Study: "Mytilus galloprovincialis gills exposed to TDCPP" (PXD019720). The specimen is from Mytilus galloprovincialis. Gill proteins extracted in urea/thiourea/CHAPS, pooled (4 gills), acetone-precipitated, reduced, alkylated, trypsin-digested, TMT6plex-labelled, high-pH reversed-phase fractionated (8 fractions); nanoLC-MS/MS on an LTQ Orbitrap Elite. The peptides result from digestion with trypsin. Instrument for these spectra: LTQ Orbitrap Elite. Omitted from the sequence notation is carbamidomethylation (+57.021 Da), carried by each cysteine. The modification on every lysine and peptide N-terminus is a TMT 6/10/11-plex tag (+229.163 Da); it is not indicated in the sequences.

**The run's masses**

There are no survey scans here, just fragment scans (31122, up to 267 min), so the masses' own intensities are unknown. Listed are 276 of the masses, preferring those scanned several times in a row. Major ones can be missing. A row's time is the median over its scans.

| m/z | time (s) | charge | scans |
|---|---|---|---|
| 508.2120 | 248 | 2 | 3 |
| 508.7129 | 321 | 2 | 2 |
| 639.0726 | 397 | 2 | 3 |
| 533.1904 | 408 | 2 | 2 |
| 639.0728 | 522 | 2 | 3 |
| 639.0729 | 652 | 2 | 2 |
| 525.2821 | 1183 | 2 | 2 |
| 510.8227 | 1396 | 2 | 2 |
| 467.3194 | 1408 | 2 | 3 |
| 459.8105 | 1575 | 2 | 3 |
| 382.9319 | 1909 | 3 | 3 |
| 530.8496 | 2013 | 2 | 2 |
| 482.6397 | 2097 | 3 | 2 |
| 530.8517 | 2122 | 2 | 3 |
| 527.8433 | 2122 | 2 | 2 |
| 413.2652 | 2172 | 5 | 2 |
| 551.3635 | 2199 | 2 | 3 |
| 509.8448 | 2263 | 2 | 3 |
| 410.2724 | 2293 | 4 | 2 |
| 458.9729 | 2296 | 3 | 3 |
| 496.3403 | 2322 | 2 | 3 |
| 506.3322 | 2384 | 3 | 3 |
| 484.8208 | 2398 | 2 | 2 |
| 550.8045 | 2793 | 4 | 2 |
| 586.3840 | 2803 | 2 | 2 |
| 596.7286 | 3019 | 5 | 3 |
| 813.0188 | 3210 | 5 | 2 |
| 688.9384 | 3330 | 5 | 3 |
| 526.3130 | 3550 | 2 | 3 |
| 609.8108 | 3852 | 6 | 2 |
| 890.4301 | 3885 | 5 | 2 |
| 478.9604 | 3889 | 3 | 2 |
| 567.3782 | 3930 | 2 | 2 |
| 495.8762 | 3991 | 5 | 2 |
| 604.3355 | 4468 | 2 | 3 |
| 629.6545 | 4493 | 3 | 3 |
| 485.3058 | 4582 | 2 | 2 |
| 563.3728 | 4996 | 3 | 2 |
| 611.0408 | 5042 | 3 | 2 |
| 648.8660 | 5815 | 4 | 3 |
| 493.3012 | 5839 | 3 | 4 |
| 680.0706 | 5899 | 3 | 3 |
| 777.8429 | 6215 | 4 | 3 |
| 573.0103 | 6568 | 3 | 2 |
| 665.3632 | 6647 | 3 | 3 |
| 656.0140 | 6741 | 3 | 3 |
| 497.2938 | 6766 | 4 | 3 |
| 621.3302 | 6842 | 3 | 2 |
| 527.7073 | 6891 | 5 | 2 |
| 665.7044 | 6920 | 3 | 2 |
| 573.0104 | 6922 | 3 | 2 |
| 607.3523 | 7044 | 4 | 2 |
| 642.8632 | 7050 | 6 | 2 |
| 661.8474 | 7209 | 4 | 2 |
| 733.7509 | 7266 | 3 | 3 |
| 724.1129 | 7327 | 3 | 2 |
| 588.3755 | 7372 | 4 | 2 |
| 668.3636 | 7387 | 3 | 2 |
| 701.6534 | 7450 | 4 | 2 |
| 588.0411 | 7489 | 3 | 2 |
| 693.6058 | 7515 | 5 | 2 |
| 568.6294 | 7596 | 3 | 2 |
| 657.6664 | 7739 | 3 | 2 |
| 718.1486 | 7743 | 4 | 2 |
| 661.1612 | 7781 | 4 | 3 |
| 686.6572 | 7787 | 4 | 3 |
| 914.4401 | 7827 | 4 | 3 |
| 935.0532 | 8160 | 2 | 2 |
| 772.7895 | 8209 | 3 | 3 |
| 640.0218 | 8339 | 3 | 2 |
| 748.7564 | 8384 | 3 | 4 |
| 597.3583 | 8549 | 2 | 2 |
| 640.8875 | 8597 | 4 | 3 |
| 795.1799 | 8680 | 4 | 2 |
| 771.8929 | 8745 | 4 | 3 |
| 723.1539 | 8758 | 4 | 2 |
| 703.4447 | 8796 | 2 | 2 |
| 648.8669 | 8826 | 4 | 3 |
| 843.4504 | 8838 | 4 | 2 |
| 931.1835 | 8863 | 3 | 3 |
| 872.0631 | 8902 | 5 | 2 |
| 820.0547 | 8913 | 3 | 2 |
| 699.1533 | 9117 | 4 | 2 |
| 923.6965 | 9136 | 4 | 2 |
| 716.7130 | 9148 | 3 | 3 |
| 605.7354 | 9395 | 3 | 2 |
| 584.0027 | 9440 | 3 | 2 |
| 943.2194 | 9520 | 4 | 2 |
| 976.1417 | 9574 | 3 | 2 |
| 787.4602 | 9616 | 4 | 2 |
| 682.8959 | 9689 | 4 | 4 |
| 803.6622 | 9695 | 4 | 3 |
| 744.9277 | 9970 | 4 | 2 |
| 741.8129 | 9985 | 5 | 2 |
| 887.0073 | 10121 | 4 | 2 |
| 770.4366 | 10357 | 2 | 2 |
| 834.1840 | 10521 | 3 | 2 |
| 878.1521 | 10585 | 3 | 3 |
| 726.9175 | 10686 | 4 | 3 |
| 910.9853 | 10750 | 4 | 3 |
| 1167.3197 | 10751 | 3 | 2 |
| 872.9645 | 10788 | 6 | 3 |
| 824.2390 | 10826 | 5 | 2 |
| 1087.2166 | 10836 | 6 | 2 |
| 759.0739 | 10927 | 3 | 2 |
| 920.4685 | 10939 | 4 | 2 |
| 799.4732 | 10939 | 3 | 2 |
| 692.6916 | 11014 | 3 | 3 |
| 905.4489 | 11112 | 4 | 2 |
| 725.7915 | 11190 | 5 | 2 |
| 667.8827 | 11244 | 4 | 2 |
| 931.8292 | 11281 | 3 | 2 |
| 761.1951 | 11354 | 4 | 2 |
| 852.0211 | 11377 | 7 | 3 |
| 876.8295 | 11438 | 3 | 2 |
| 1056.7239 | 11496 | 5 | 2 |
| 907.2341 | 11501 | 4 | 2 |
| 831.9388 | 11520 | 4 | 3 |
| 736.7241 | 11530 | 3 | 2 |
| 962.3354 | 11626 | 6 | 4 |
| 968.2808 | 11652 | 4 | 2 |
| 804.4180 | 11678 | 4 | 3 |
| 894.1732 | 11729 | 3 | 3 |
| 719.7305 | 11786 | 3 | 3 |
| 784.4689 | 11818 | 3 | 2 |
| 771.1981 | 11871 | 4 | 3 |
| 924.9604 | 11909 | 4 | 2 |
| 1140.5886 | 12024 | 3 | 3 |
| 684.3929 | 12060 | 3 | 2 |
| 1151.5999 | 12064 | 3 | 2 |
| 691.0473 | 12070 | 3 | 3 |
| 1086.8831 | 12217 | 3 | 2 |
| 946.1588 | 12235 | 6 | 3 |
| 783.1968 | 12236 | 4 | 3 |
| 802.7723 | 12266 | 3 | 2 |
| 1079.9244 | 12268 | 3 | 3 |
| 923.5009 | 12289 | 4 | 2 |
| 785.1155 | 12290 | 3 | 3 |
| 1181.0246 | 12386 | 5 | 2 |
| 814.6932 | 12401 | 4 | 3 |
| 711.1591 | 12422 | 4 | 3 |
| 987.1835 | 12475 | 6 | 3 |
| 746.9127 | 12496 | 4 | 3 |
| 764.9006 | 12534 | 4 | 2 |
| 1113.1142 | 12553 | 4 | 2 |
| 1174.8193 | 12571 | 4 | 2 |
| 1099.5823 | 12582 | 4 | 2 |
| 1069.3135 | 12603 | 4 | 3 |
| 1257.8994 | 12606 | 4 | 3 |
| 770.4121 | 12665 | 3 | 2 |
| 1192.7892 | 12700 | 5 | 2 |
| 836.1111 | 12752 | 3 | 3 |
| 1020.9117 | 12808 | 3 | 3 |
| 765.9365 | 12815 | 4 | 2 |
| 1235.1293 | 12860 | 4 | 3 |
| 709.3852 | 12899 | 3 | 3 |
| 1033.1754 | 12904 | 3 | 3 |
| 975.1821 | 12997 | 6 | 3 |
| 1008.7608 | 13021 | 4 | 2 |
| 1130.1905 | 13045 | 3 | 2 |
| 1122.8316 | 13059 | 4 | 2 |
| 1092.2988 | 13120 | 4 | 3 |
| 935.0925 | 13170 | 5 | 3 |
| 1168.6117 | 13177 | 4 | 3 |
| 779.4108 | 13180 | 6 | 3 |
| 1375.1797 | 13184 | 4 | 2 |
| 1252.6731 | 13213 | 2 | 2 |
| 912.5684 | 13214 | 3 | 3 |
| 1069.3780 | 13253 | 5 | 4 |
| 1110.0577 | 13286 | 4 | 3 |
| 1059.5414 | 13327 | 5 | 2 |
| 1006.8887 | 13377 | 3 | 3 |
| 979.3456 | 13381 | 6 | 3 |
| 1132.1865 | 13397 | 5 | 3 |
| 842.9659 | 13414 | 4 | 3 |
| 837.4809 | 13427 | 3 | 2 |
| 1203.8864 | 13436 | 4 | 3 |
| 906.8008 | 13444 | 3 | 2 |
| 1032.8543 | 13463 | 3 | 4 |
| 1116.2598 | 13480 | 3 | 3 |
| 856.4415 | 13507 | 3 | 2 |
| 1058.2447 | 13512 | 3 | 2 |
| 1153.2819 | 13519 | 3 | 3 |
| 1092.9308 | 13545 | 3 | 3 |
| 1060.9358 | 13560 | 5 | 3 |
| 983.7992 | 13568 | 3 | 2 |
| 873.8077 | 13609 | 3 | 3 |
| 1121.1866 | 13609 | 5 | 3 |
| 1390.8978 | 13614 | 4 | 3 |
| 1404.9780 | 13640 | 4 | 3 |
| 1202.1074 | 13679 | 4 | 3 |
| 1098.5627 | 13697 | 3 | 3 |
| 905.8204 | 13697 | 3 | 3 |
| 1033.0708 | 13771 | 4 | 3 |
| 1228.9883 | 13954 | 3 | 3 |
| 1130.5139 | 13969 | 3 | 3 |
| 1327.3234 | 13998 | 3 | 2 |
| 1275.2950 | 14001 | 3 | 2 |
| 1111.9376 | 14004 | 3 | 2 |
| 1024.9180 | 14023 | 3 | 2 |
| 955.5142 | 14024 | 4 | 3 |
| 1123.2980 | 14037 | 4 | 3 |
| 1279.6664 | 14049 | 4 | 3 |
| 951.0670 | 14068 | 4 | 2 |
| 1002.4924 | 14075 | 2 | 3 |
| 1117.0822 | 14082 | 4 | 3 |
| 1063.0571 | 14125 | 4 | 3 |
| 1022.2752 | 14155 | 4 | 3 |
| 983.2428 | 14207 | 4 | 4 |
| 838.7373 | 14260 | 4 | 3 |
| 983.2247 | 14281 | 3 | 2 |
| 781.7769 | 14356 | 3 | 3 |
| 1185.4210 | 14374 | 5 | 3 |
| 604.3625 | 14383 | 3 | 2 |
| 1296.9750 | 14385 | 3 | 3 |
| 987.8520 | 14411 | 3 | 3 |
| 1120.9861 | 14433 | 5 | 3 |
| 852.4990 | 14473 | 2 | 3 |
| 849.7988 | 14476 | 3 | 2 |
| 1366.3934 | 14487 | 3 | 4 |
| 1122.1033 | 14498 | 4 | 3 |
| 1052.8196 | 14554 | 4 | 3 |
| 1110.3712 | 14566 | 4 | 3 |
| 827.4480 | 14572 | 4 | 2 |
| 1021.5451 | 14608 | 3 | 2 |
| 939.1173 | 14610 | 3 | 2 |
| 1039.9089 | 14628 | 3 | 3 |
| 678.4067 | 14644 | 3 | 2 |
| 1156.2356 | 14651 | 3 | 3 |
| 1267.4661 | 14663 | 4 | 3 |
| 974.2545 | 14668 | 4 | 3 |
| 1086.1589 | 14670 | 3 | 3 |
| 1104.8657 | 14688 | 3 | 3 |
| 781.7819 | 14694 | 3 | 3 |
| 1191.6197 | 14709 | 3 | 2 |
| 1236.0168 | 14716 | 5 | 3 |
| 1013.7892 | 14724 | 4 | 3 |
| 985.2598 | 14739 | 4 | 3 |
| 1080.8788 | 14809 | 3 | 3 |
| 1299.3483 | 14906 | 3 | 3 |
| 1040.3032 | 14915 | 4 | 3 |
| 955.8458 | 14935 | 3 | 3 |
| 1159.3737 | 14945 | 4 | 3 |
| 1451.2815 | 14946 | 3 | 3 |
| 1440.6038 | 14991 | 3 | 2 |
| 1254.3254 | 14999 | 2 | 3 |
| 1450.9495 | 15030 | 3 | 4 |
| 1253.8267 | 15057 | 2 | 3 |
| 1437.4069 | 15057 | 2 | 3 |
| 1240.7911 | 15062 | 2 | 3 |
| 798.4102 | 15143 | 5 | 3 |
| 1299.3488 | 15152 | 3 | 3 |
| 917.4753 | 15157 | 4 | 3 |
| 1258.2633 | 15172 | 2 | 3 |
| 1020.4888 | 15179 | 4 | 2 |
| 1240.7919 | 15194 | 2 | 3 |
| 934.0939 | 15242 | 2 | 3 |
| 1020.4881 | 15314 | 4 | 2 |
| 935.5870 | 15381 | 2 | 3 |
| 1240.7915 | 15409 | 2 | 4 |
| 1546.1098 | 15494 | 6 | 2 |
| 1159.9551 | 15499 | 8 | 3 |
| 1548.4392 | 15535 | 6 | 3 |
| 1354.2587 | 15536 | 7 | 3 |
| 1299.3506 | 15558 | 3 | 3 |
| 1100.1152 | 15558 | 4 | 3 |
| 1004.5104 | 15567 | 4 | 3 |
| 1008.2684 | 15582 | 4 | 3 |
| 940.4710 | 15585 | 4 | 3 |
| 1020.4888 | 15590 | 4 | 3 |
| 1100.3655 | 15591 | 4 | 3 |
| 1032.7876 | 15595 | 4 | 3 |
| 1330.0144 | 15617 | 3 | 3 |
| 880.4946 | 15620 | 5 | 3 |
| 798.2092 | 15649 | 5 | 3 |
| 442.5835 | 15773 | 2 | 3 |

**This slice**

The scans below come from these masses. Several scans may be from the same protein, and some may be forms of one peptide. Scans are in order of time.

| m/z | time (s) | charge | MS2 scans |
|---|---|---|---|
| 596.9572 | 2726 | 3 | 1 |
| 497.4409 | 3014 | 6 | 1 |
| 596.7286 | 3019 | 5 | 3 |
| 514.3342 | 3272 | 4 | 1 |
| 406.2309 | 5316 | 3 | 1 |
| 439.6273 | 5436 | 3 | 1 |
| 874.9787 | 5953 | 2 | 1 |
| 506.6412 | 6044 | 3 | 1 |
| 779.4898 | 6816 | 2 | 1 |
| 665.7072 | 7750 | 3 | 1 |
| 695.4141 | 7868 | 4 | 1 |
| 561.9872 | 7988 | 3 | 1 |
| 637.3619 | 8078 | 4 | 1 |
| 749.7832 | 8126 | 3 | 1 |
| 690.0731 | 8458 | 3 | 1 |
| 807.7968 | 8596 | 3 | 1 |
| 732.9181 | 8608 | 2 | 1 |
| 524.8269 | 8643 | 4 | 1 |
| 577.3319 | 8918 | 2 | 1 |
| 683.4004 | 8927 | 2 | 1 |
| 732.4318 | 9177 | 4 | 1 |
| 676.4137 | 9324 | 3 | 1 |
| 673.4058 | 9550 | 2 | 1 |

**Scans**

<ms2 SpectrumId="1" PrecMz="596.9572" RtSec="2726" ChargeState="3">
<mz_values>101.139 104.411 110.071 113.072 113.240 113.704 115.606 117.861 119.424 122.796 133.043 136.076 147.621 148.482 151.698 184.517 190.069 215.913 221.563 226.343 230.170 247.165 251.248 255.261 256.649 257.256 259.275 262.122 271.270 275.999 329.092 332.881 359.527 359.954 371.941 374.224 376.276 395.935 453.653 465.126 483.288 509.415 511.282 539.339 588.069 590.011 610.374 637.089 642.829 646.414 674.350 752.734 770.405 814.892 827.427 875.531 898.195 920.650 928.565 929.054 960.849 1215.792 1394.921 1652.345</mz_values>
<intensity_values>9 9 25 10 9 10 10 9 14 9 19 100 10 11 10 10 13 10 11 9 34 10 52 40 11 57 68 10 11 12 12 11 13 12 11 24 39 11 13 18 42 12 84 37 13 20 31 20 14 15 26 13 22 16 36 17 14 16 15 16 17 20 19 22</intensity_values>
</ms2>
Annotated peaks:
| m/z | ion |
|---|---|
| 376.28 | y_1 |
| 539.34 | y_2 |
| 610.37 | y_3 |
| 770.41 | y_4 |
| 827.43 | y_5 |
| 374.22 | b_2 |
| 511.28 | b_3 |
| 674.35 | b_4 |
| 483.29 | a_3 |
| 110.07 | imm. H |
| 133.04 | imm. C(cam) |
| 136.08 | imm. Y |
| 230.17 | whole tag |
Candidate sequences:
1) GSHYCQGCAYK 99%

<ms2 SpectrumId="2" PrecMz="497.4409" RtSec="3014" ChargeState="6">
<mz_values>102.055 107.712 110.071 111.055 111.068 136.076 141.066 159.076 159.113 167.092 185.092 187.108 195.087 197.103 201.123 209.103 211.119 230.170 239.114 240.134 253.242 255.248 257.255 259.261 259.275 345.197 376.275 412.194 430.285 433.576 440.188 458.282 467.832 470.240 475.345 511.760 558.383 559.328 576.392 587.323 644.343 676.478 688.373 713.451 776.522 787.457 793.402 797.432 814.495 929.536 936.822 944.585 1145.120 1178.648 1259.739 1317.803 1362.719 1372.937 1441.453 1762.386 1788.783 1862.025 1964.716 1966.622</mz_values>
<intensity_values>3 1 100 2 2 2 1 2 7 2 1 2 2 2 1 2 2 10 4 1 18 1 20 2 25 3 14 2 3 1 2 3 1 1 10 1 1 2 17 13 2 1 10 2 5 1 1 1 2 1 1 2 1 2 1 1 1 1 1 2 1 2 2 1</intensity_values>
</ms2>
Annotated peaks:
| m/z | ion |
|---|---|
| 376.28 | y_1 |
| 475.35 | y_2 |
| 576.39 | y_3 |
| 713.45 | y_4 |
| 814.50 | y_5 |
| 458.28 | y_6++ |
| 944.59 | b_4 |
| 558.38 | y_3-H2O |
| 141.07 | GT-H2O internal |
| 159.08 | GT internal |
| 159.11 | SV-CO internal |
| 167.09 | HG-CO internal |
| 187.11 | SV internal |
| 195.09 | HG internal |
| 201.12 | TV internal |
| 209.10 | HA internal |
| 211.12 | TH-CO internal |
| 239.11 | TH internal |
| 102.06 | imm. E |
| 110.07 | imm. H |
| 230.17 | whole tag |
Candidate sequences:
1) KDIETHGGTSHASVEGTTHTVK 80%
2) DIETHGGTSHASVEGTTHTVKK 5%
More than one sequence is compatible with the scan.

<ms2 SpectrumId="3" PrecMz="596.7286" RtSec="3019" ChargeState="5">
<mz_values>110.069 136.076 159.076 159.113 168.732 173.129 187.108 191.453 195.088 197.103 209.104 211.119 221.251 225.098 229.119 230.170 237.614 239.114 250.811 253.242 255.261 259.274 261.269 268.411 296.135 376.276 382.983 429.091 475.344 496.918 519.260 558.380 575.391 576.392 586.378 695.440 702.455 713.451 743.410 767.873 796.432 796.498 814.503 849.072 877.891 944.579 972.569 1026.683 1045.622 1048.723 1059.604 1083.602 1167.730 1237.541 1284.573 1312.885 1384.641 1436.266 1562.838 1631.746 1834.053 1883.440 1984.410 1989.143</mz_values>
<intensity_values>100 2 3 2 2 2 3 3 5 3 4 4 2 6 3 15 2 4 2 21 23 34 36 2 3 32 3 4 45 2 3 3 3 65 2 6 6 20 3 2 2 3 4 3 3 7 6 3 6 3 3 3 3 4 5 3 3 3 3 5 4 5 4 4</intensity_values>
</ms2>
Annotated peaks:
| m/z | ion |
|---|---|
| 376.28 | y_1 |
| 475.34 | y_2 |
| 576.39 | y_3 |
| 713.45 | y_4 |
| 814.50 | y_5 |
| 972.57 | y_7 |
| 702.46 | b_2 |
| 944.58 | b_4 |
| 1045.62 | b_5 |
| 558.38 | y_3-H2O |
| 695.44 | y_4-H2O |
| 1083.60 | y_8-H2O |
| 159.08 | GT internal |
| 159.11 | SV-CO internal |
| 187.11 | SV internal |
| 195.09 | HG internal |
| 197.10 | SH-CO internal |
| 209.10 | HA internal |
| 211.12 | TH-CO internal |
| 225.10 | SH internal |
| 229.12 | DI internal |
| 239.11 | TH internal |
| 296.14 | THG internal |
| 110.07 | imm. H |
| 230.17 | whole tag |
Candidate sequences:
1) KDIETHGGTSHASVEGTTHTVK 90%

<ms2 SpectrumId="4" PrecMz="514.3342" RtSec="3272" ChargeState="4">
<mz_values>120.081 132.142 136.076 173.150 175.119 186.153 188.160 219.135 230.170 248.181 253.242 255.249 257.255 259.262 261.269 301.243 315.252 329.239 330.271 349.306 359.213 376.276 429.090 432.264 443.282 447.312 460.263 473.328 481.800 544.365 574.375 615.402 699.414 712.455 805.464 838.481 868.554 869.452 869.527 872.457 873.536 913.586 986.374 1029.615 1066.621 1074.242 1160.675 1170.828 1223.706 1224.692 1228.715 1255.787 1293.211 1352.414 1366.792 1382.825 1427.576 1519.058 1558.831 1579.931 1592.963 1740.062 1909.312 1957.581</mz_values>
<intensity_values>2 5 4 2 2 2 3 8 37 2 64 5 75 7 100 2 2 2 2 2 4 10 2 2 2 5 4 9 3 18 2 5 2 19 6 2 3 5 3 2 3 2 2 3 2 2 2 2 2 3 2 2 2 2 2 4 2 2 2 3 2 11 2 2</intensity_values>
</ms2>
Annotated peaks:
| m/z | ion |
|---|---|
| 376.28 | y_1 |
| 447.31 | y_2 |
| 544.37 | y_3 |
| 615.40 | y_4 |
| 712.46 | y_5 |
| 359.21 | b_1 |
| 460.26 | b_2 |
| 432.26 | a_2 |
| 230.17 | whole tag |
Candidate sequences:
1) ETPAKKPAPAK 90%

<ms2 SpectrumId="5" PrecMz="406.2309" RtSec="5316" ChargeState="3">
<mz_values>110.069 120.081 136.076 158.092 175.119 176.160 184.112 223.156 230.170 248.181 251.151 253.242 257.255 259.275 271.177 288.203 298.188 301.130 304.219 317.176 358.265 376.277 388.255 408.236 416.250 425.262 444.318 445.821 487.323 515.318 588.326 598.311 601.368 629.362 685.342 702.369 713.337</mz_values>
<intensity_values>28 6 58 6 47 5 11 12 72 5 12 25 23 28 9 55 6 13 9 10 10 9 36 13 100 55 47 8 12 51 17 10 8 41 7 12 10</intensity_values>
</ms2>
Annotated peaks:
| m/z | ion |
|---|---|
| 175.12 | y_1 |
| 288.20 | y_2 |
| 425.26 | y_3 |
| 588.33 | y_4 |
| 702.37 | y_5 |
| 416.25 | b_1 |
| 515.32 | b_2 |
| 629.36 | b_3 |
| 158.09 | y_1-NH3 |
| 271.18 | y_2-NH3 |
| 408.24 | y_3-NH3 |
| 685.34 | y_5-NH3 |
| 388.26 | a_1 |
| 487.32 | a_2 |
| 601.37 | a_3 |
| 223.16 | HL-CO internal |
| 251.15 | HL internal |
| 301.13 | YH internal |
| 136.08 | imm. Y |
| 230.17 | whole tag |
Candidate sequences:
1) WVNYHLR 99%

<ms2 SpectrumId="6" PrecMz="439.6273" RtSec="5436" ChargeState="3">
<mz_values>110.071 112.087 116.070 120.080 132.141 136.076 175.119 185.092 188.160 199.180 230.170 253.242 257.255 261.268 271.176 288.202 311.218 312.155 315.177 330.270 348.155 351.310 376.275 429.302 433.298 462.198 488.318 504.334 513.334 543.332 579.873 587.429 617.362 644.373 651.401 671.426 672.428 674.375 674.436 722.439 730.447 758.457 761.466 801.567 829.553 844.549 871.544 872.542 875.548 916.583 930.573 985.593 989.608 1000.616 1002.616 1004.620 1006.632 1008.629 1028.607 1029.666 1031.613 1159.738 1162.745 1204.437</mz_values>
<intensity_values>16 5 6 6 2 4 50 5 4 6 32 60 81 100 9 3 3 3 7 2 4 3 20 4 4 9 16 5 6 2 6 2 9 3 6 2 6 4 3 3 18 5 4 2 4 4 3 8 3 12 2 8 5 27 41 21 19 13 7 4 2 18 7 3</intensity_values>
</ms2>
Annotated peaks:
| m/z | ion |
|---|---|
| 175.12 | y_1 |
| 288.20 | y_2 |
| 488.32 | y_4 |
| 617.36 | y_5 |
| 730.45 | y_6 |
| 587.43 | b_1 |
| 829.55 | b_3 |
| 916.58 | b_4 |
| 1029.67 | b_5 |
| 271.18 | y_2-NH3 |
| 801.57 | a_3 |
| 112.09 | imm. R-NH3 |
| 230.17 | whole tag |
Candidate sequences:
1) KIESLLR 85%
2) KIESILR 5%
Leucine and isoleucine cannot be told apart here.

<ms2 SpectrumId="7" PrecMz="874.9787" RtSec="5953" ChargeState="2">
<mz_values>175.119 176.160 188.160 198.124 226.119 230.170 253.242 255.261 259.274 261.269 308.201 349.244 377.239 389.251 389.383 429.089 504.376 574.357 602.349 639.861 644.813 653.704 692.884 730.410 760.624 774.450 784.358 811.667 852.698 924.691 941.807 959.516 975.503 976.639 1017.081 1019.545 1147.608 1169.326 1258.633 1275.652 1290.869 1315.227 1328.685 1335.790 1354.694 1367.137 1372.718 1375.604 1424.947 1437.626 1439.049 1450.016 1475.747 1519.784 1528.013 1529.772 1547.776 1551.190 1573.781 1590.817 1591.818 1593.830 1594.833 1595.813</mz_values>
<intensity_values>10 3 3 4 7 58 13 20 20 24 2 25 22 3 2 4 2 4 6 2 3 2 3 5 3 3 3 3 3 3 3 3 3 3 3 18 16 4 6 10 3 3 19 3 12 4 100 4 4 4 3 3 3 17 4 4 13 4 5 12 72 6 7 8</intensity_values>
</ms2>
Annotated peaks:
| m/z | ion |
|---|---|
| 175.12 | y_1 |
| 389.25 | y_3 |
| 774.45 | y_7 |
| 1019.55 | y_10 |
| 1147.61 | y_11 |
| 1275.65 | y_12 |
| 1372.72 | y_13 |
| 377.24 | b_1 |
| 602.35 | b_3 |
| 730.41 | b_4 |
| 975.50 | b_7 |
| 1258.63 | y_12-NH3 |
| 1354.69 | y_13-H2O |
| 349.24 | a_1 |
| 574.36 | a_3 |
| 230.17 | whole tag |
Candidate sequences:
1) FPQQGSTANTVTIR 99%

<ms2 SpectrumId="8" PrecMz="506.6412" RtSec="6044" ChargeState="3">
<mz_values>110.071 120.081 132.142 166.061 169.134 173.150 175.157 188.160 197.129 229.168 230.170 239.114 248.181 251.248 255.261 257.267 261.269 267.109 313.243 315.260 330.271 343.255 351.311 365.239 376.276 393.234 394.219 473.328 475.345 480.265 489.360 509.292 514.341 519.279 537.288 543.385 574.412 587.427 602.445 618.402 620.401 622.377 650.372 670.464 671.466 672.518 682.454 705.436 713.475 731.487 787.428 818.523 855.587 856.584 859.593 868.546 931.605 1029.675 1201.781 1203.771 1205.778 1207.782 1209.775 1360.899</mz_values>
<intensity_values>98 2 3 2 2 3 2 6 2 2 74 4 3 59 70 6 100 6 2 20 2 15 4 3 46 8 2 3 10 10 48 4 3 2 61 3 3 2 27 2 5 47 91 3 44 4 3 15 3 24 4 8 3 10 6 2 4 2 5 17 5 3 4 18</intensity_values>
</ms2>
Annotated peaks:
| m/z | ion |
|---|---|
| 376.28 | y_1 |
| 489.36 | y_2 |
| 602.45 | y_3 |
| 731.49 | y_4 |
| 868.55 | y_5 |
| 393.23 | b_1 |
| 480.27 | b_2 |
| 537.29 | b_3 |
| 650.37 | b_4 |
| 787.43 | b_5 |
| 394.22 | b_5++ |
| 713.48 | y_4-H2O |
| 519.28 | b_3-H2O |
| 365.24 | a_1 |
| 509.29 | a_3 |
| 622.38 | a_4 |
| 239.11 | HE-CO internal |
| 267.11 | HE internal |
| 110.07 | imm. H |
| 230.17 | whole tag |
Candidate sequences:
1) YSGIHEILK 99%

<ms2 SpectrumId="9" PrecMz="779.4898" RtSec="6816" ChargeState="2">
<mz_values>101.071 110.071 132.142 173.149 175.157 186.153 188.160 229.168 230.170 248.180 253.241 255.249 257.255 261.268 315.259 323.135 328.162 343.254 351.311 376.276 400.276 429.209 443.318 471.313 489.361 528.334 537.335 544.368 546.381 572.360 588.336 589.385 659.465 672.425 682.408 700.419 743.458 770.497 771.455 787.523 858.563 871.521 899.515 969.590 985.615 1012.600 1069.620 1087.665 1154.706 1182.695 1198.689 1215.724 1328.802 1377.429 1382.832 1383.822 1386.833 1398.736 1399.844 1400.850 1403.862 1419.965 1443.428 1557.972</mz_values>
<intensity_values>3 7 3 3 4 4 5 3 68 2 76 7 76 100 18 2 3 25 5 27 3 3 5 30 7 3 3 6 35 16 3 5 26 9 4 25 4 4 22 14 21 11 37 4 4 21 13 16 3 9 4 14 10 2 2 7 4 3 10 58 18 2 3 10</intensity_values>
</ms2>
Annotated peaks:
| m/z | ion |
|---|---|
| 376.28 | y_1 |
| 489.36 | y_2 |
| 546.38 | y_3 |
| 659.47 | y_4 |
| 787.52 | y_5 |
| 858.56 | y_6 |
| 1087.67 | y_8 |
| 1215.72 | y_9 |
| 343.25 | b_1 |
| 471.31 | b_2 |
| 572.36 | b_3 |
| 700.42 | b_4 |
| 771.46 | b_5 |
| 899.52 | b_6 |
| 1012.60 | b_7 |
| 1069.62 | b_8 |
| 1182.70 | b_9 |
| 969.59 | y_7-NH3 |
| 1198.69 | y_9-NH3 |
| 682.41 | b_4-H2O |
| 315.26 | a_1 |
| 443.32 | a_2 |
| 544.37 | a_3 |
| 672.43 | a_4 |
| 743.46 | a_5 |
| 871.52 | a_6 |
| 1154.71 | a_9 |
| 1557.97 | precursor |
| 328.16 | QAQ internal |
| 429.21 | QTQA internal |
| 101.07 | imm. Q |
| 230.17 | whole tag |
Candidate sequences:
1) LQTQAQLGLK 99%

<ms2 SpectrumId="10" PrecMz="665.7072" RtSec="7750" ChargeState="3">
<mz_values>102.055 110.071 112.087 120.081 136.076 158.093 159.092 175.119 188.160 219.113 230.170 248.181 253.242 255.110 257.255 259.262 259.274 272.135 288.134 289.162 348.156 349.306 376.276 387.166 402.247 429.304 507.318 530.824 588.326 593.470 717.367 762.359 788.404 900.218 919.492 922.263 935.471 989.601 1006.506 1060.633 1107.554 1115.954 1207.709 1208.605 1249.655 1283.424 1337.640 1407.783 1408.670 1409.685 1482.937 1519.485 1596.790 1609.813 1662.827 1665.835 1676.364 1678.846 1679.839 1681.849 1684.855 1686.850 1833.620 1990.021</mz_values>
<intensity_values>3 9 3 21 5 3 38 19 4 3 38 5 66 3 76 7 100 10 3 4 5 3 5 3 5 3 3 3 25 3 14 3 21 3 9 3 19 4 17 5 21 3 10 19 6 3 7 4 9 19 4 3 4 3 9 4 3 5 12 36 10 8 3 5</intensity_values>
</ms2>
Annotated peaks:
| m/z | ion |
|---|---|
| 175.12 | y_1 |
| 289.16 | y_2 |
| 402.25 | y_3 |
| 588.33 | y_4 |
| 717.37 | y_5 |
| 788.40 | y_6 |
| 935.47 | y_7 |
| 1006.51 | y_8 |
| 1107.55 | y_9 |
| 1208.61 | y_10 |
| 1337.64 | y_11 |
| 1408.67 | y_12 |
| 989.60 | b_5 |
| 1060.63 | b_6 |
| 530.82 | b_6++ |
| 1207.71 | b_7 |
| 1407.78 | b_9 |
| 158.09 | y_1-NH3 |
| 272.14 | y_2-NH3 |
| 348.16 | FAE internal |
| 387.17 | AEW internal |
| 102.06 | imm. E |
| 112.09 | imm. R-NH3 |
| 120.08 | imm. F |
| 159.09 | imm. W |
| 230.17 | whole tag |
Candidate sequences:
1) KAETTAFAEWINR 99%

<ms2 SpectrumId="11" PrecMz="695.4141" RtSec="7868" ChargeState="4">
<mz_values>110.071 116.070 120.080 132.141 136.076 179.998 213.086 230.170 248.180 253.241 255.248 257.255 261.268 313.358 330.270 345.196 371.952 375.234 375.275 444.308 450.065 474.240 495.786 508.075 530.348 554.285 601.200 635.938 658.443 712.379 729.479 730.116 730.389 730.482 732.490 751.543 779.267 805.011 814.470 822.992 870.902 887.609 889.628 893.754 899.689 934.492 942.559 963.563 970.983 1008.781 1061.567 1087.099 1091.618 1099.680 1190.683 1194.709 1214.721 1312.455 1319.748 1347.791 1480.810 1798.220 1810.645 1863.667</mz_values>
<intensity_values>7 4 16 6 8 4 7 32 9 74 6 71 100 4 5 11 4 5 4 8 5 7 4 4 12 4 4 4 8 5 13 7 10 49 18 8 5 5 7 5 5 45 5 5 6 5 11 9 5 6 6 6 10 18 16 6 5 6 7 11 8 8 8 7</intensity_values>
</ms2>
Annotated peaks:
| m/z | ion |
|---|---|
| 887.61 | y_4 |
| 444.31 | y_4++ |
| 1099.68 | y_6 |
| 1347.79 | y_8 |
| 345.20 | b_1 |
| 963.56 | b_4 |
| 1091.62 | b_5 |
| 1190.68 | b_6 |
| 120.08 | imm. F |
| 230.17 | whole tag |
Candidate sequences:
1) DKFNQVQITFPDPGKK 90%

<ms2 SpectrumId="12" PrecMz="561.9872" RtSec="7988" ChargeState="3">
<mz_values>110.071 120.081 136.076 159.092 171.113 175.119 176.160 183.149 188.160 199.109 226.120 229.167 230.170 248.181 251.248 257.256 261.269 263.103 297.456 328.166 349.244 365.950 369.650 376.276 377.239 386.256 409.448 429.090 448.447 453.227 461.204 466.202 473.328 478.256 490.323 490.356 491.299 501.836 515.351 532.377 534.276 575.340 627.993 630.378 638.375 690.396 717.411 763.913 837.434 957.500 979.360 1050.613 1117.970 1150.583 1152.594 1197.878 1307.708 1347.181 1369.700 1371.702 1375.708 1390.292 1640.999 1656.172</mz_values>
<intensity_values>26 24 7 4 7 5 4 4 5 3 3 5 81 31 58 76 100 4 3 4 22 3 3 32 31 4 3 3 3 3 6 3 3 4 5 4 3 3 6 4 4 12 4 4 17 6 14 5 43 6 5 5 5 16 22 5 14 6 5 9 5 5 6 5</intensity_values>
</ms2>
Annotated peaks:
| m/z | ion |
|---|---|
| 376.28 | y_1 |
| 532.38 | y_2 |
| 1307.71 | y_9 |
| 377.24 | b_1 |
| 575.34 | b_3 |
| 837.43 | b_5 |
| 515.35 | y_2-NH3 |
| 630.38 | y_3-NH3 |
| 717.41 | y_4-NH3 |
| 349.24 | a_1 |
| 461.20 | PTFD internal |
| 120.08 | imm. F |
| 230.17 | whole tag |
Candidate sequences:
1) FPTFDLSDRK 98%

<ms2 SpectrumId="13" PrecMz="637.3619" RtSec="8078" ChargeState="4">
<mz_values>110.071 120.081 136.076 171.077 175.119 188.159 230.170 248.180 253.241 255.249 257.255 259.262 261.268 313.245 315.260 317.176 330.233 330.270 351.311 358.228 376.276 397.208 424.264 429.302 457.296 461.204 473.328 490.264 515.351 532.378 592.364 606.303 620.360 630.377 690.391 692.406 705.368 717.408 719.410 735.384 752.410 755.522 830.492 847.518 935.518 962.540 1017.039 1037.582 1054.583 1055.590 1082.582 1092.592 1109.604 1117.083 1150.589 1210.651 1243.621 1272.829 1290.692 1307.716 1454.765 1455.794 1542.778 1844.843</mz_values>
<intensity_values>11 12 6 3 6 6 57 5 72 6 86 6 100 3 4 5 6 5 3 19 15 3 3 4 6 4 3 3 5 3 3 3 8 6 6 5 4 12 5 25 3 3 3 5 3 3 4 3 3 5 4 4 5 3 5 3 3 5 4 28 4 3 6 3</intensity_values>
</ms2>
Compared with scan 12, this peptide measures about 862.48 Da heavier. Recurring here: that scan's y_1, y_2 and y_9.
Annotated peaks:
| m/z | ion |
|---|---|
| 376.28 | y_1 |
| 532.38 | y_2 |
| 847.52 | y_5 |
| 424.26 | y_5++ |
| 962.54 | y_6 |
| 1109.60 | y_7 |
| 1210.65 | y_8 |
| 1307.72 | y_9 |
| 1454.77 | y_10 |
| 358.23 | b_1 |
| 457.30 | b_2 |
| 620.36 | b_3 |
| 735.38 | b_4 |
| 719.41 | b_8++ |
| 515.35 | y_2-NH3 |
| 630.38 | y_3-NH3 |
| 717.41 | y_4-NH3 |
| 830.49 | y_5-NH3 |
| 1092.59 | y_7-NH3 |
| 1290.69 | y_9-NH3 |
| 330.23 | a_1 |
| 429.30 | a_2 |
| 592.36 | a_3 |
| 461.20 | PTFD internal |
| 120.08 | imm. F |
| 136.08 | imm. Y |
| 230.17 | whole tag |
Candidate sequences:
1) QVYDKFPTFDLSDRK 99%

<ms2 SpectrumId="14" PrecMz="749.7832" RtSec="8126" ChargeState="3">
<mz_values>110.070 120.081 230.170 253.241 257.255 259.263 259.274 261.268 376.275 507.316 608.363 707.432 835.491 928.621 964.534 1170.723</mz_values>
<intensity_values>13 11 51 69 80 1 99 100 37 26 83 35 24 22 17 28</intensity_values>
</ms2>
Annotated peaks:
| m/z | ion |
|---|---|
| 376.28 | y_1 |
| 507.32 | y_2 |
| 608.36 | y_3 |
| 707.43 | y_4 |
| 835.49 | y_5 |
| 964.53 | y_6 |
| 928.62 | b_4 |
| 1170.72 | b_7 |
| 230.17 | whole tag |
Candidate sequences:
1) KILDGANLEQVTMK 99%

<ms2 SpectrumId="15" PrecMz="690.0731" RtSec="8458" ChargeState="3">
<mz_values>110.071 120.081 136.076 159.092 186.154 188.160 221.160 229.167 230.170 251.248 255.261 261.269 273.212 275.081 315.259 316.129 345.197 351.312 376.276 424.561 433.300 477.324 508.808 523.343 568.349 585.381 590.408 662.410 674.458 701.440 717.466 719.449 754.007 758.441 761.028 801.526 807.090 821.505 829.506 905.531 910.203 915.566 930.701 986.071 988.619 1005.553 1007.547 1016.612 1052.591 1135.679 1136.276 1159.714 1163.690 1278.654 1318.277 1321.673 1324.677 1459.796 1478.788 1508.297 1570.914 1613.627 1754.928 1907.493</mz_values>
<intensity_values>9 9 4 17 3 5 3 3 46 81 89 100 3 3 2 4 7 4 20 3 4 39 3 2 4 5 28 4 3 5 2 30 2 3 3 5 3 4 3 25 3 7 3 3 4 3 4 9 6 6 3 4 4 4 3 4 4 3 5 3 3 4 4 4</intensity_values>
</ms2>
Annotated peaks:
| m/z | ion |
|---|---|
| 376.28 | y_1 |
| 477.32 | y_2 |
| 590.41 | y_3 |
| 719.45 | y_4 |
| 905.53 | y_5 |
| 1052.59 | y_6 |
| 345.20 | b_1 |
| 801.53 | b_3 |
| 915.57 | b_4 |
| 1016.61 | b_5 |
| 508.81 | b_5++ |
| 1163.69 | b_6 |
| 1478.79 | b_8 |
| 701.44 | y_4-H2O |
| 674.46 | a_2 |
| 988.62 | a_5 |
| 120.08 | imm. F |
| 159.09 | imm. W |
| 230.17 | whole tag |
Candidate sequences:
1) DKVNTFWEITK 99%

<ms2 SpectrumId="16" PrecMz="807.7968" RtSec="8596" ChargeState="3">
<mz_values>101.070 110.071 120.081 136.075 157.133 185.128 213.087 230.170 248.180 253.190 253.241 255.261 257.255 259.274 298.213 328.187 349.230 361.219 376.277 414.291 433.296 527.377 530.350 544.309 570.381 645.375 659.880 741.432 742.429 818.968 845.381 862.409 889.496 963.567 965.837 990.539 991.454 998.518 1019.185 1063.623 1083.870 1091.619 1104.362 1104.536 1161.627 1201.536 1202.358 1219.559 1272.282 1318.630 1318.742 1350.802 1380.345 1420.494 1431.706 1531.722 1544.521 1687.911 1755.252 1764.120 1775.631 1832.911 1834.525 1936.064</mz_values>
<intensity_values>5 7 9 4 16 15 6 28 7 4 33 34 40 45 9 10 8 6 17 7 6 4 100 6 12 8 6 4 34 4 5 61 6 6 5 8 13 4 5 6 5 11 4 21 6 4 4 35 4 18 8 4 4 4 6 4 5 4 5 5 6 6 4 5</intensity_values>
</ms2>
Relative to scan 11, the neutral mass is about 357.26 Da lighter. The peaks in common include that scan's b_4 and b_5. Moved by the same mass: scan 11's y_4 to 530.35 (y_3 here), y_6 to 742.43 (y_5 here), y_8 to 990.54 (y_7 here).
Annotated peaks:
| m/z | ion |
|---|---|
| 376.28 | y_1 |
| 433.30 | y_2 |
| 530.35 | y_3 |
| 645.38 | y_4 |
| 742.43 | y_5 |
| 889.50 | y_6 |
| 990.54 | y_7 |
| 963.57 | b_4 |
| 1091.62 | b_5 |
| 1318.74 | b_7 |
| 659.88 | b_7++ |
| 1063.62 | a_5 |
| 101.07 | imm. Q |
| 120.08 | imm. F |
| 230.17 | whole tag |
Candidate sequences:
1) DKFNQVQITFPDPGK 99%

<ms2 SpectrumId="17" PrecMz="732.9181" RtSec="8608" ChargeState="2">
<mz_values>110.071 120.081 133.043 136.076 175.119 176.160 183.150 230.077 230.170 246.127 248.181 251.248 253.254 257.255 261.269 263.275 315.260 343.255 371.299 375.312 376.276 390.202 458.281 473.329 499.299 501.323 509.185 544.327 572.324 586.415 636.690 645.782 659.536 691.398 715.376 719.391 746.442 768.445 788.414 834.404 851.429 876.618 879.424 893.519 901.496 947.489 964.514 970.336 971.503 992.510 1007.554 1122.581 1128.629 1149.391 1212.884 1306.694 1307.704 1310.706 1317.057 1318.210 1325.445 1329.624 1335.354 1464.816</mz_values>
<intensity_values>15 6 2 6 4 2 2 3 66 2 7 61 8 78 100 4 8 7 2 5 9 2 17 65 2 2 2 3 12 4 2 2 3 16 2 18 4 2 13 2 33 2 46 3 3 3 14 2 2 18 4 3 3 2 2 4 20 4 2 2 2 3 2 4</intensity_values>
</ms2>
Annotated peaks:
| m/z | ion |
|---|---|
| 376.28 | y_1 |
| 473.33 | y_2 |
| 586.42 | y_3 |
| 746.44 | y_4 |
| 893.52 | y_5 |
| 1007.55 | y_6 |
| 1122.58 | y_7 |
| 343.26 | b_1 |
| 458.28 | b_2 |
| 572.32 | b_3 |
| 719.39 | b_4 |
| 879.42 | b_5 |
| 992.51 | b_6 |
| 315.26 | a_1 |
| 544.33 | a_3 |
| 691.40 | a_4 |
| 851.43 | a_5 |
| 964.51 | a_6 |
| 120.08 | imm. F |
| 133.04 | imm. C(cam) |
| 230.17 | whole tag |
Candidate sequences:
1) LDNFCIPK 99%

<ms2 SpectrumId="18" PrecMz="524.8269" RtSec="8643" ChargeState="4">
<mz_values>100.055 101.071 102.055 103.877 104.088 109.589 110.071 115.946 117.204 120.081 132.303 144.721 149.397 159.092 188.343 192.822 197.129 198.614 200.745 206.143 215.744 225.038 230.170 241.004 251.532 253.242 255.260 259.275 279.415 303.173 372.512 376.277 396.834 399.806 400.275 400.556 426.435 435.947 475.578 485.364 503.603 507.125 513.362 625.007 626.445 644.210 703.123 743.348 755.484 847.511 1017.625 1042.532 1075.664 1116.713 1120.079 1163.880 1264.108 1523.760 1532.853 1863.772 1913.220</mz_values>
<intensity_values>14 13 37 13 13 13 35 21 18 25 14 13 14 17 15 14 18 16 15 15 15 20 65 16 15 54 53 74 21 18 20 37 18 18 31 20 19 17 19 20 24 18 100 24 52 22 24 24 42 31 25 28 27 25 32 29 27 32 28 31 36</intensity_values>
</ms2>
Annotated peaks:
| m/z | ion |
|---|---|
| 1017.63 | y_7 |
| 1116.71 | y_8 |
| 400.28 | b_2 |
| 513.36 | b_3 |
| 626.45 | b_4 |
| 755.48 | b_5 |
| 485.36 | a_3 |
| 101.07 | imm. Q |
| 102.06 | imm. E |
| 230.17 | whole tag |
Candidate sequences:
1) LGLLEQPVVIESGKR 90%

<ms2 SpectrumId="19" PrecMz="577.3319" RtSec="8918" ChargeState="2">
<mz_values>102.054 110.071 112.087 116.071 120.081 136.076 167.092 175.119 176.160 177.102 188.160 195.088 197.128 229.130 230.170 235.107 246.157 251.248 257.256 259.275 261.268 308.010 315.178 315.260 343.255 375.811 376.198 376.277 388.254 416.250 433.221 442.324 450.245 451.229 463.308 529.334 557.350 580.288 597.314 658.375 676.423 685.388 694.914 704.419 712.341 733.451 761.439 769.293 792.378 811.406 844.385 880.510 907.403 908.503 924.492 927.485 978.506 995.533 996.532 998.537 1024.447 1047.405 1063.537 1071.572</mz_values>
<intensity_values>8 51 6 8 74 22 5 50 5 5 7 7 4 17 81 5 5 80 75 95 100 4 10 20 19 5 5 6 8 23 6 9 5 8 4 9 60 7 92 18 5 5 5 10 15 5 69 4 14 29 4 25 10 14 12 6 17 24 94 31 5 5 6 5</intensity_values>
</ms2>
Annotated peaks:
| m/z | ion |
|---|---|
| 175.12 | y_1 |
| 246.16 | y_2 |
| 450.25 | y_4 |
| 597.31 | y_5 |
| 712.34 | y_6 |
| 811.41 | y_7 |
| 343.26 | b_1 |
| 442.32 | b_2 |
| 557.35 | b_3 |
| 704.42 | b_4 |
| 761.44 | b_5 |
| 908.50 | b_6 |
| 229.13 | y_2-NH3 |
| 376.20 | y_3-NH3 |
| 433.22 | y_4-NH3 |
| 580.29 | y_5-NH3 |
| 315.26 | a_1 |
| 676.42 | a_4 |
| 880.51 | a_6 |
| 112.09 | imm. R-NH3 |
| 120.08 | imm. F |
| 230.17 | whole tag |
Candidate sequences:
1) IVDFGFAR 99%

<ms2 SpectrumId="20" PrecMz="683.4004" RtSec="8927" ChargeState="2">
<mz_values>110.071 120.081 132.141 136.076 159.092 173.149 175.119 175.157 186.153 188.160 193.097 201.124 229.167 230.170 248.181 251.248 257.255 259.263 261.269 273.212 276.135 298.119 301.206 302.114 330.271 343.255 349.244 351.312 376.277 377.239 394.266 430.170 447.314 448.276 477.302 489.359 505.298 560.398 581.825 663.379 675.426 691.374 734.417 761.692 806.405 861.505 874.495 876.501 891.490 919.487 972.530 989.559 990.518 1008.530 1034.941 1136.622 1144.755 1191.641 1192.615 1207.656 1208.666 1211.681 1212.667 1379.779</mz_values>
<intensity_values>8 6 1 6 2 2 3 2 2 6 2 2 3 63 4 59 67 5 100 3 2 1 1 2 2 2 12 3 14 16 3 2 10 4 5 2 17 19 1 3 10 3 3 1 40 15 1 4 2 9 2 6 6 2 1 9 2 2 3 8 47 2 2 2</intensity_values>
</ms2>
Annotated peaks:
| m/z | ion |
|---|---|
| 376.28 | y_1 |
| 447.31 | y_2 |
| 560.40 | y_3 |
| 675.43 | y_4 |
| 861.51 | y_5 |
| 989.56 | y_6 |
| 377.24 | b_1 |
| 505.30 | b_2 |
| 691.37 | b_3 |
| 806.41 | b_4 |
| 919.49 | b_5 |
| 990.52 | b_6 |
| 349.24 | a_1 |
| 477.30 | a_2 |
| 663.38 | a_3 |
| 891.49 | a_5 |
| 430.17 | QWD internal |
| 120.08 | imm. F |
| 159.09 | imm. W |
| 230.17 | whole tag |
Candidate sequences:
1) FQWDLAK 99%

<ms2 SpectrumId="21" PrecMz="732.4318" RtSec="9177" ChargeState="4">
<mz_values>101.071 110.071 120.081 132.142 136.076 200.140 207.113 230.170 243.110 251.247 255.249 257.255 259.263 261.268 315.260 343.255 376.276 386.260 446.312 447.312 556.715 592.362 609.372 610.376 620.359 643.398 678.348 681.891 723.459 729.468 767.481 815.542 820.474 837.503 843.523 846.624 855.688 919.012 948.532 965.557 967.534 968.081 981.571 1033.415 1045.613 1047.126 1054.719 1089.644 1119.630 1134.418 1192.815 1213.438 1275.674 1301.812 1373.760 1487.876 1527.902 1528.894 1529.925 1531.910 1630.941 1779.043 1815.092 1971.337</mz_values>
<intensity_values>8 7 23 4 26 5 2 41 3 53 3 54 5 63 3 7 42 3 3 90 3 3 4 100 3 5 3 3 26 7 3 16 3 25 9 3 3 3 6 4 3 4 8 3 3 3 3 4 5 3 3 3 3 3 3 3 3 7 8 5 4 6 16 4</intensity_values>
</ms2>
Annotated peaks:
| m/z | ion |
|---|---|
| 376.28 | y_1 |
| 447.31 | y_2 |
| 610.38 | y_3 |
| 723.46 | y_4 |
| 837.50 | y_5 |
| 965.56 | y_6 |
| 343.26 | b_1 |
| 815.54 | b_3 |
| 729.47 | b_7++ |
| 843.52 | b_9++ |
| 1815.09 | b_10 |
| 981.57 | b_11++ |
| 1045.61 | b_12++ |
| 592.36 | y_3-H2O |
| 820.47 | y_5-NH3 |
| 948.53 | y_6-NH3 |
| 315.26 | a_1 |
| 243.11 | QN internal |
| 643.40 | DGKL internal |
| 101.07 | imm. Q |
| 120.08 | imm. F |
| 136.08 | imm. Y |
| 230.17 | whole tag |
Candidate sequences:
1) IKDGKLDIDEFQNLYAK 99%

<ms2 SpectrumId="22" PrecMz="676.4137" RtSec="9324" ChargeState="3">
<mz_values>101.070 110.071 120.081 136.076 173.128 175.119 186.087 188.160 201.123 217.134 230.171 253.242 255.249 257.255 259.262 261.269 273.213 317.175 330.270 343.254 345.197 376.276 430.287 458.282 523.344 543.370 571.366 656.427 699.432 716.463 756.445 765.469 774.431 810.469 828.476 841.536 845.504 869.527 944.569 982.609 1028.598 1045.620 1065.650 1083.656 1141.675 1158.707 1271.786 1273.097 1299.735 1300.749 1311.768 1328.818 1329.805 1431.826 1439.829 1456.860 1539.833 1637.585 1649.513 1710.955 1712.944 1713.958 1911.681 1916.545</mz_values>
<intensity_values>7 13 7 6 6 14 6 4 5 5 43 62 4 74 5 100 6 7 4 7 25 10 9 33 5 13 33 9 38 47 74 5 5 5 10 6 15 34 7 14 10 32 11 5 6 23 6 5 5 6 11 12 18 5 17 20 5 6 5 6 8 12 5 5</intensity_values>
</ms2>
Annotated peaks:
| m/z | ion |
|---|---|
| 175.12 | y_1 |
| 716.46 | y_4 |
| 845.50 | y_5 |
| 944.57 | y_6 |
| 1045.62 | y_7 |
| 1158.71 | y_8 |
| 1271.79 | y_9 |
| 1328.82 | y_10 |
| 1456.86 | y_11 |
| 345.20 | b_1 |
| 458.28 | b_2 |
| 571.37 | b_3 |
| 699.43 | b_4 |
| 756.45 | b_5 |
| 869.53 | b_6 |
| 982.61 | b_7 |
| 1083.66 | b_8 |
| 1311.77 | b_10 |
| 828.48 | y_5-NH3 |
| 1028.60 | y_7-NH3 |
| 1141.68 | y_8-NH3 |
| 1439.83 | y_11-NH3 |
| 1065.65 | b_8-H2O |
| 430.29 | a_2 |
| 543.37 | a_3 |
| 841.54 | a_6 |
| 173.13 | TV-CO internal |
| 186.09 | QG internal |
| 201.12 | TV internal |
| 101.07 | imm. Q |
| 230.17 | whole tag |
Candidate sequences:
1) DLIQGLLTVEPSKR 99%

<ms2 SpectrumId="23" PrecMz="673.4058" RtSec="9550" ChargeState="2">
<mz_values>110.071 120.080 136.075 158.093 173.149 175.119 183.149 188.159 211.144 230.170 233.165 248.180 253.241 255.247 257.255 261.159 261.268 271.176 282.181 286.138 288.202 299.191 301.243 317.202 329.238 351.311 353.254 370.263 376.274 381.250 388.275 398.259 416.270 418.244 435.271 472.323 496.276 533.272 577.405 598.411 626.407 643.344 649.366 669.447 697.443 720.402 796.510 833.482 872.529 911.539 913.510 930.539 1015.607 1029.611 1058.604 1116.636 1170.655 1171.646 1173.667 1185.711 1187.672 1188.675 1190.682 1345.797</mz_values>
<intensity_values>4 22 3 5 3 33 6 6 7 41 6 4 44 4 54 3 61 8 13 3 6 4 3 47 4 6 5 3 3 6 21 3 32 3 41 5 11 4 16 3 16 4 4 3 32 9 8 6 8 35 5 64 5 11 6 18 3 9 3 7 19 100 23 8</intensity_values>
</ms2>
Annotated peaks:
| m/z | ion |
|---|---|
| 175.12 | y_1 |
| 288.20 | y_2 |
| 435.27 | y_3 |
| 649.37 | y_5 |
| 720.40 | y_6 |
| 833.48 | y_7 |
| 930.54 | y_8 |
| 1029.61 | y_9 |
| 317.20 | b_1 |
| 416.27 | b_2 |
| 626.41 | b_4 |
| 697.44 | b_5 |
| 796.51 | b_6 |
| 911.54 | b_7 |
| 1058.60 | b_8 |
| 158.09 | y_1-NH3 |
| 271.18 | y_2-NH3 |
| 418.24 | y_3-NH3 |
| 533.27 | y_4-NH3 |
| 913.51 | y_8-NH3 |
| 398.26 | b_2-H2O |
| 388.28 | a_2 |
| 598.41 | a_4 |
| 669.45 | a_5 |
| 1345.80 | precursor |
| 183.15 | PL-CO internal |
| 211.14 | PL internal |
| 233.17 | FI-CO internal |
| 261.16 | FI internal |
| 282.18 | PLA internal |
| 286.14 | AVD internal |
| 381.25 | VPLA internal |
| 496.28 | PLAVD internal |
| 643.34 | PLAVDF internal |
| 120.08 | imm. F |
| 230.17 | whole tag |
Candidate sequences:
1) SVPLAVDFIR 99%

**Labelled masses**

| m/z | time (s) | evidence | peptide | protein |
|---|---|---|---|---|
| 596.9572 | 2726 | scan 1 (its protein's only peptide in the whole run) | GSHYCQGCAYK | Cysteine-rich PDZ-binding protein (A0A8B6ES31) (rests on one peptide) |
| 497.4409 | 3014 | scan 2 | KDIETHGGTSHASVEGTTHTVK (uncertain) | Plastin-3 (A0A8B6C763), if the peptide is right |
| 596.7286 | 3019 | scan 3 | KDIETHGGTSHASVEGTTHTVK | Plastin-3 (A0A8B6C763) |
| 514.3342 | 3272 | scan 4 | ETPAKKPAPAK | Protein DEK (A0A8B6DCF7) |
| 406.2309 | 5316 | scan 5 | WVNYHLR | Plastin-3 (A0A8B6C763) |
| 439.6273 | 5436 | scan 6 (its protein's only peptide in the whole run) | KIESLLR | DZIP3-like HEPN domain-containing protein (A0A8B6EX67) (rests on one peptide) |
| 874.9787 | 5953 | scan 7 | FPQQGSTANTVTIR | K Homology domain-containing protein (A0A8B6CAW3) |
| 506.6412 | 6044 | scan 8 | YSGIHEILK | K Homology domain-containing protein (A0A8B6CAW3) |
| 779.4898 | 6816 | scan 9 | LQTQAQLGLK | K Homology domain-containing protein (A0A8B6CAW3) |
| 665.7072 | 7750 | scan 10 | KAETTAFAEWINR | Plastin-3 (A0A8B6C763) |
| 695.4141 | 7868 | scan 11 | DKFNQVQITFPDPGKK | K Homology domain-containing protein (A0A8B6CAW3) |
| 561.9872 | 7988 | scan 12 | FPTFDLSDRK | Protein DEK (A0A8B6DCF7) |
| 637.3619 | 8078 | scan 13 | QVYDKFPTFDLSDRK | Protein DEK (A0A8B6DCF7) |
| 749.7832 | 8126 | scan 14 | KILDGANLEQVTMK | Protein DEK (A0A8B6DCF7) |
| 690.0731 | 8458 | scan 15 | DKVNTFWEITK | Dynein regulatory complex subunit 4 (A0A8B6FMQ5) |
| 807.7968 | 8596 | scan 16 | DKFNQVQITFPDPGK | K Homology domain-containing protein (A0A8B6CAW3) |
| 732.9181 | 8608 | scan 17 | LDNFCIPK | Hypoxanthine phosphoribosyltransferase (A0A8B6GN96) |
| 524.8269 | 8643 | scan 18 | LGLLEQPVVIESGKR | Protein DEK (A0A8B6DCF7) |
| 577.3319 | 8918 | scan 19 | IVDFGFAR | non-specific serine/threonine protein kinase (A0A8B6G9B6) |
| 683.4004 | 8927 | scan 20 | FQWDLAK | V-type proton ATPase subunit C (A0A8B6F4X5) |
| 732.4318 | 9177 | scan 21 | IKDGKLDIDEFQNLYAK | Plastin-3 (A0A8B6C763) |
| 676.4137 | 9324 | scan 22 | DLIQGLLTVEPSKR | non-specific serine/threonine protein kinase (A0A8B6G9B6) |
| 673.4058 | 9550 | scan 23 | SVPLAVDFIR | Hypoxanthine phosphoribosyltransferase (A0A8B6GN96) |

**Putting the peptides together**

- Scans 3, 5, 10 and 21: 4 peptides of Plastin-3 (MGAL_10B016256, A0A8B6C763). These scans cover residues 63-79, 98-132 and 274-280 of its 623 residues. Scan 2 may belong here too.
- Scans 4, 12, 13, 14 and 18: 5 peptides of Protein DEK (MGAL_10B037649, A0A8B6DCF7). These scans cover residues 125-139, 367-377, 429-442 and 447-461 of its 473 residues.
- Scans 7, 8, 9, 11 and 16: 5 peptides of K Homology domain-containing protein (MGAL_10B007732, A0A8B6CAW3). These scans cover residues 137-146, 305-313, 525-540 and 680-693 of its 1268 residues.
- Scans 17 and 23: 2 peptides of Hypoxanthine phosphoribosyltransferase (MGAL_10B042839, A0A8B6GN96). These scans cover residues 62-69 and 135-144 of its 263 residues.
- Scans 19 and 22: 2 peptides of non-specific serine/threonine protein kinase (MGAL_10B084337, A0A8B6G9B6). These scans cover residues 547-554 and 647-660 of its 894 residues.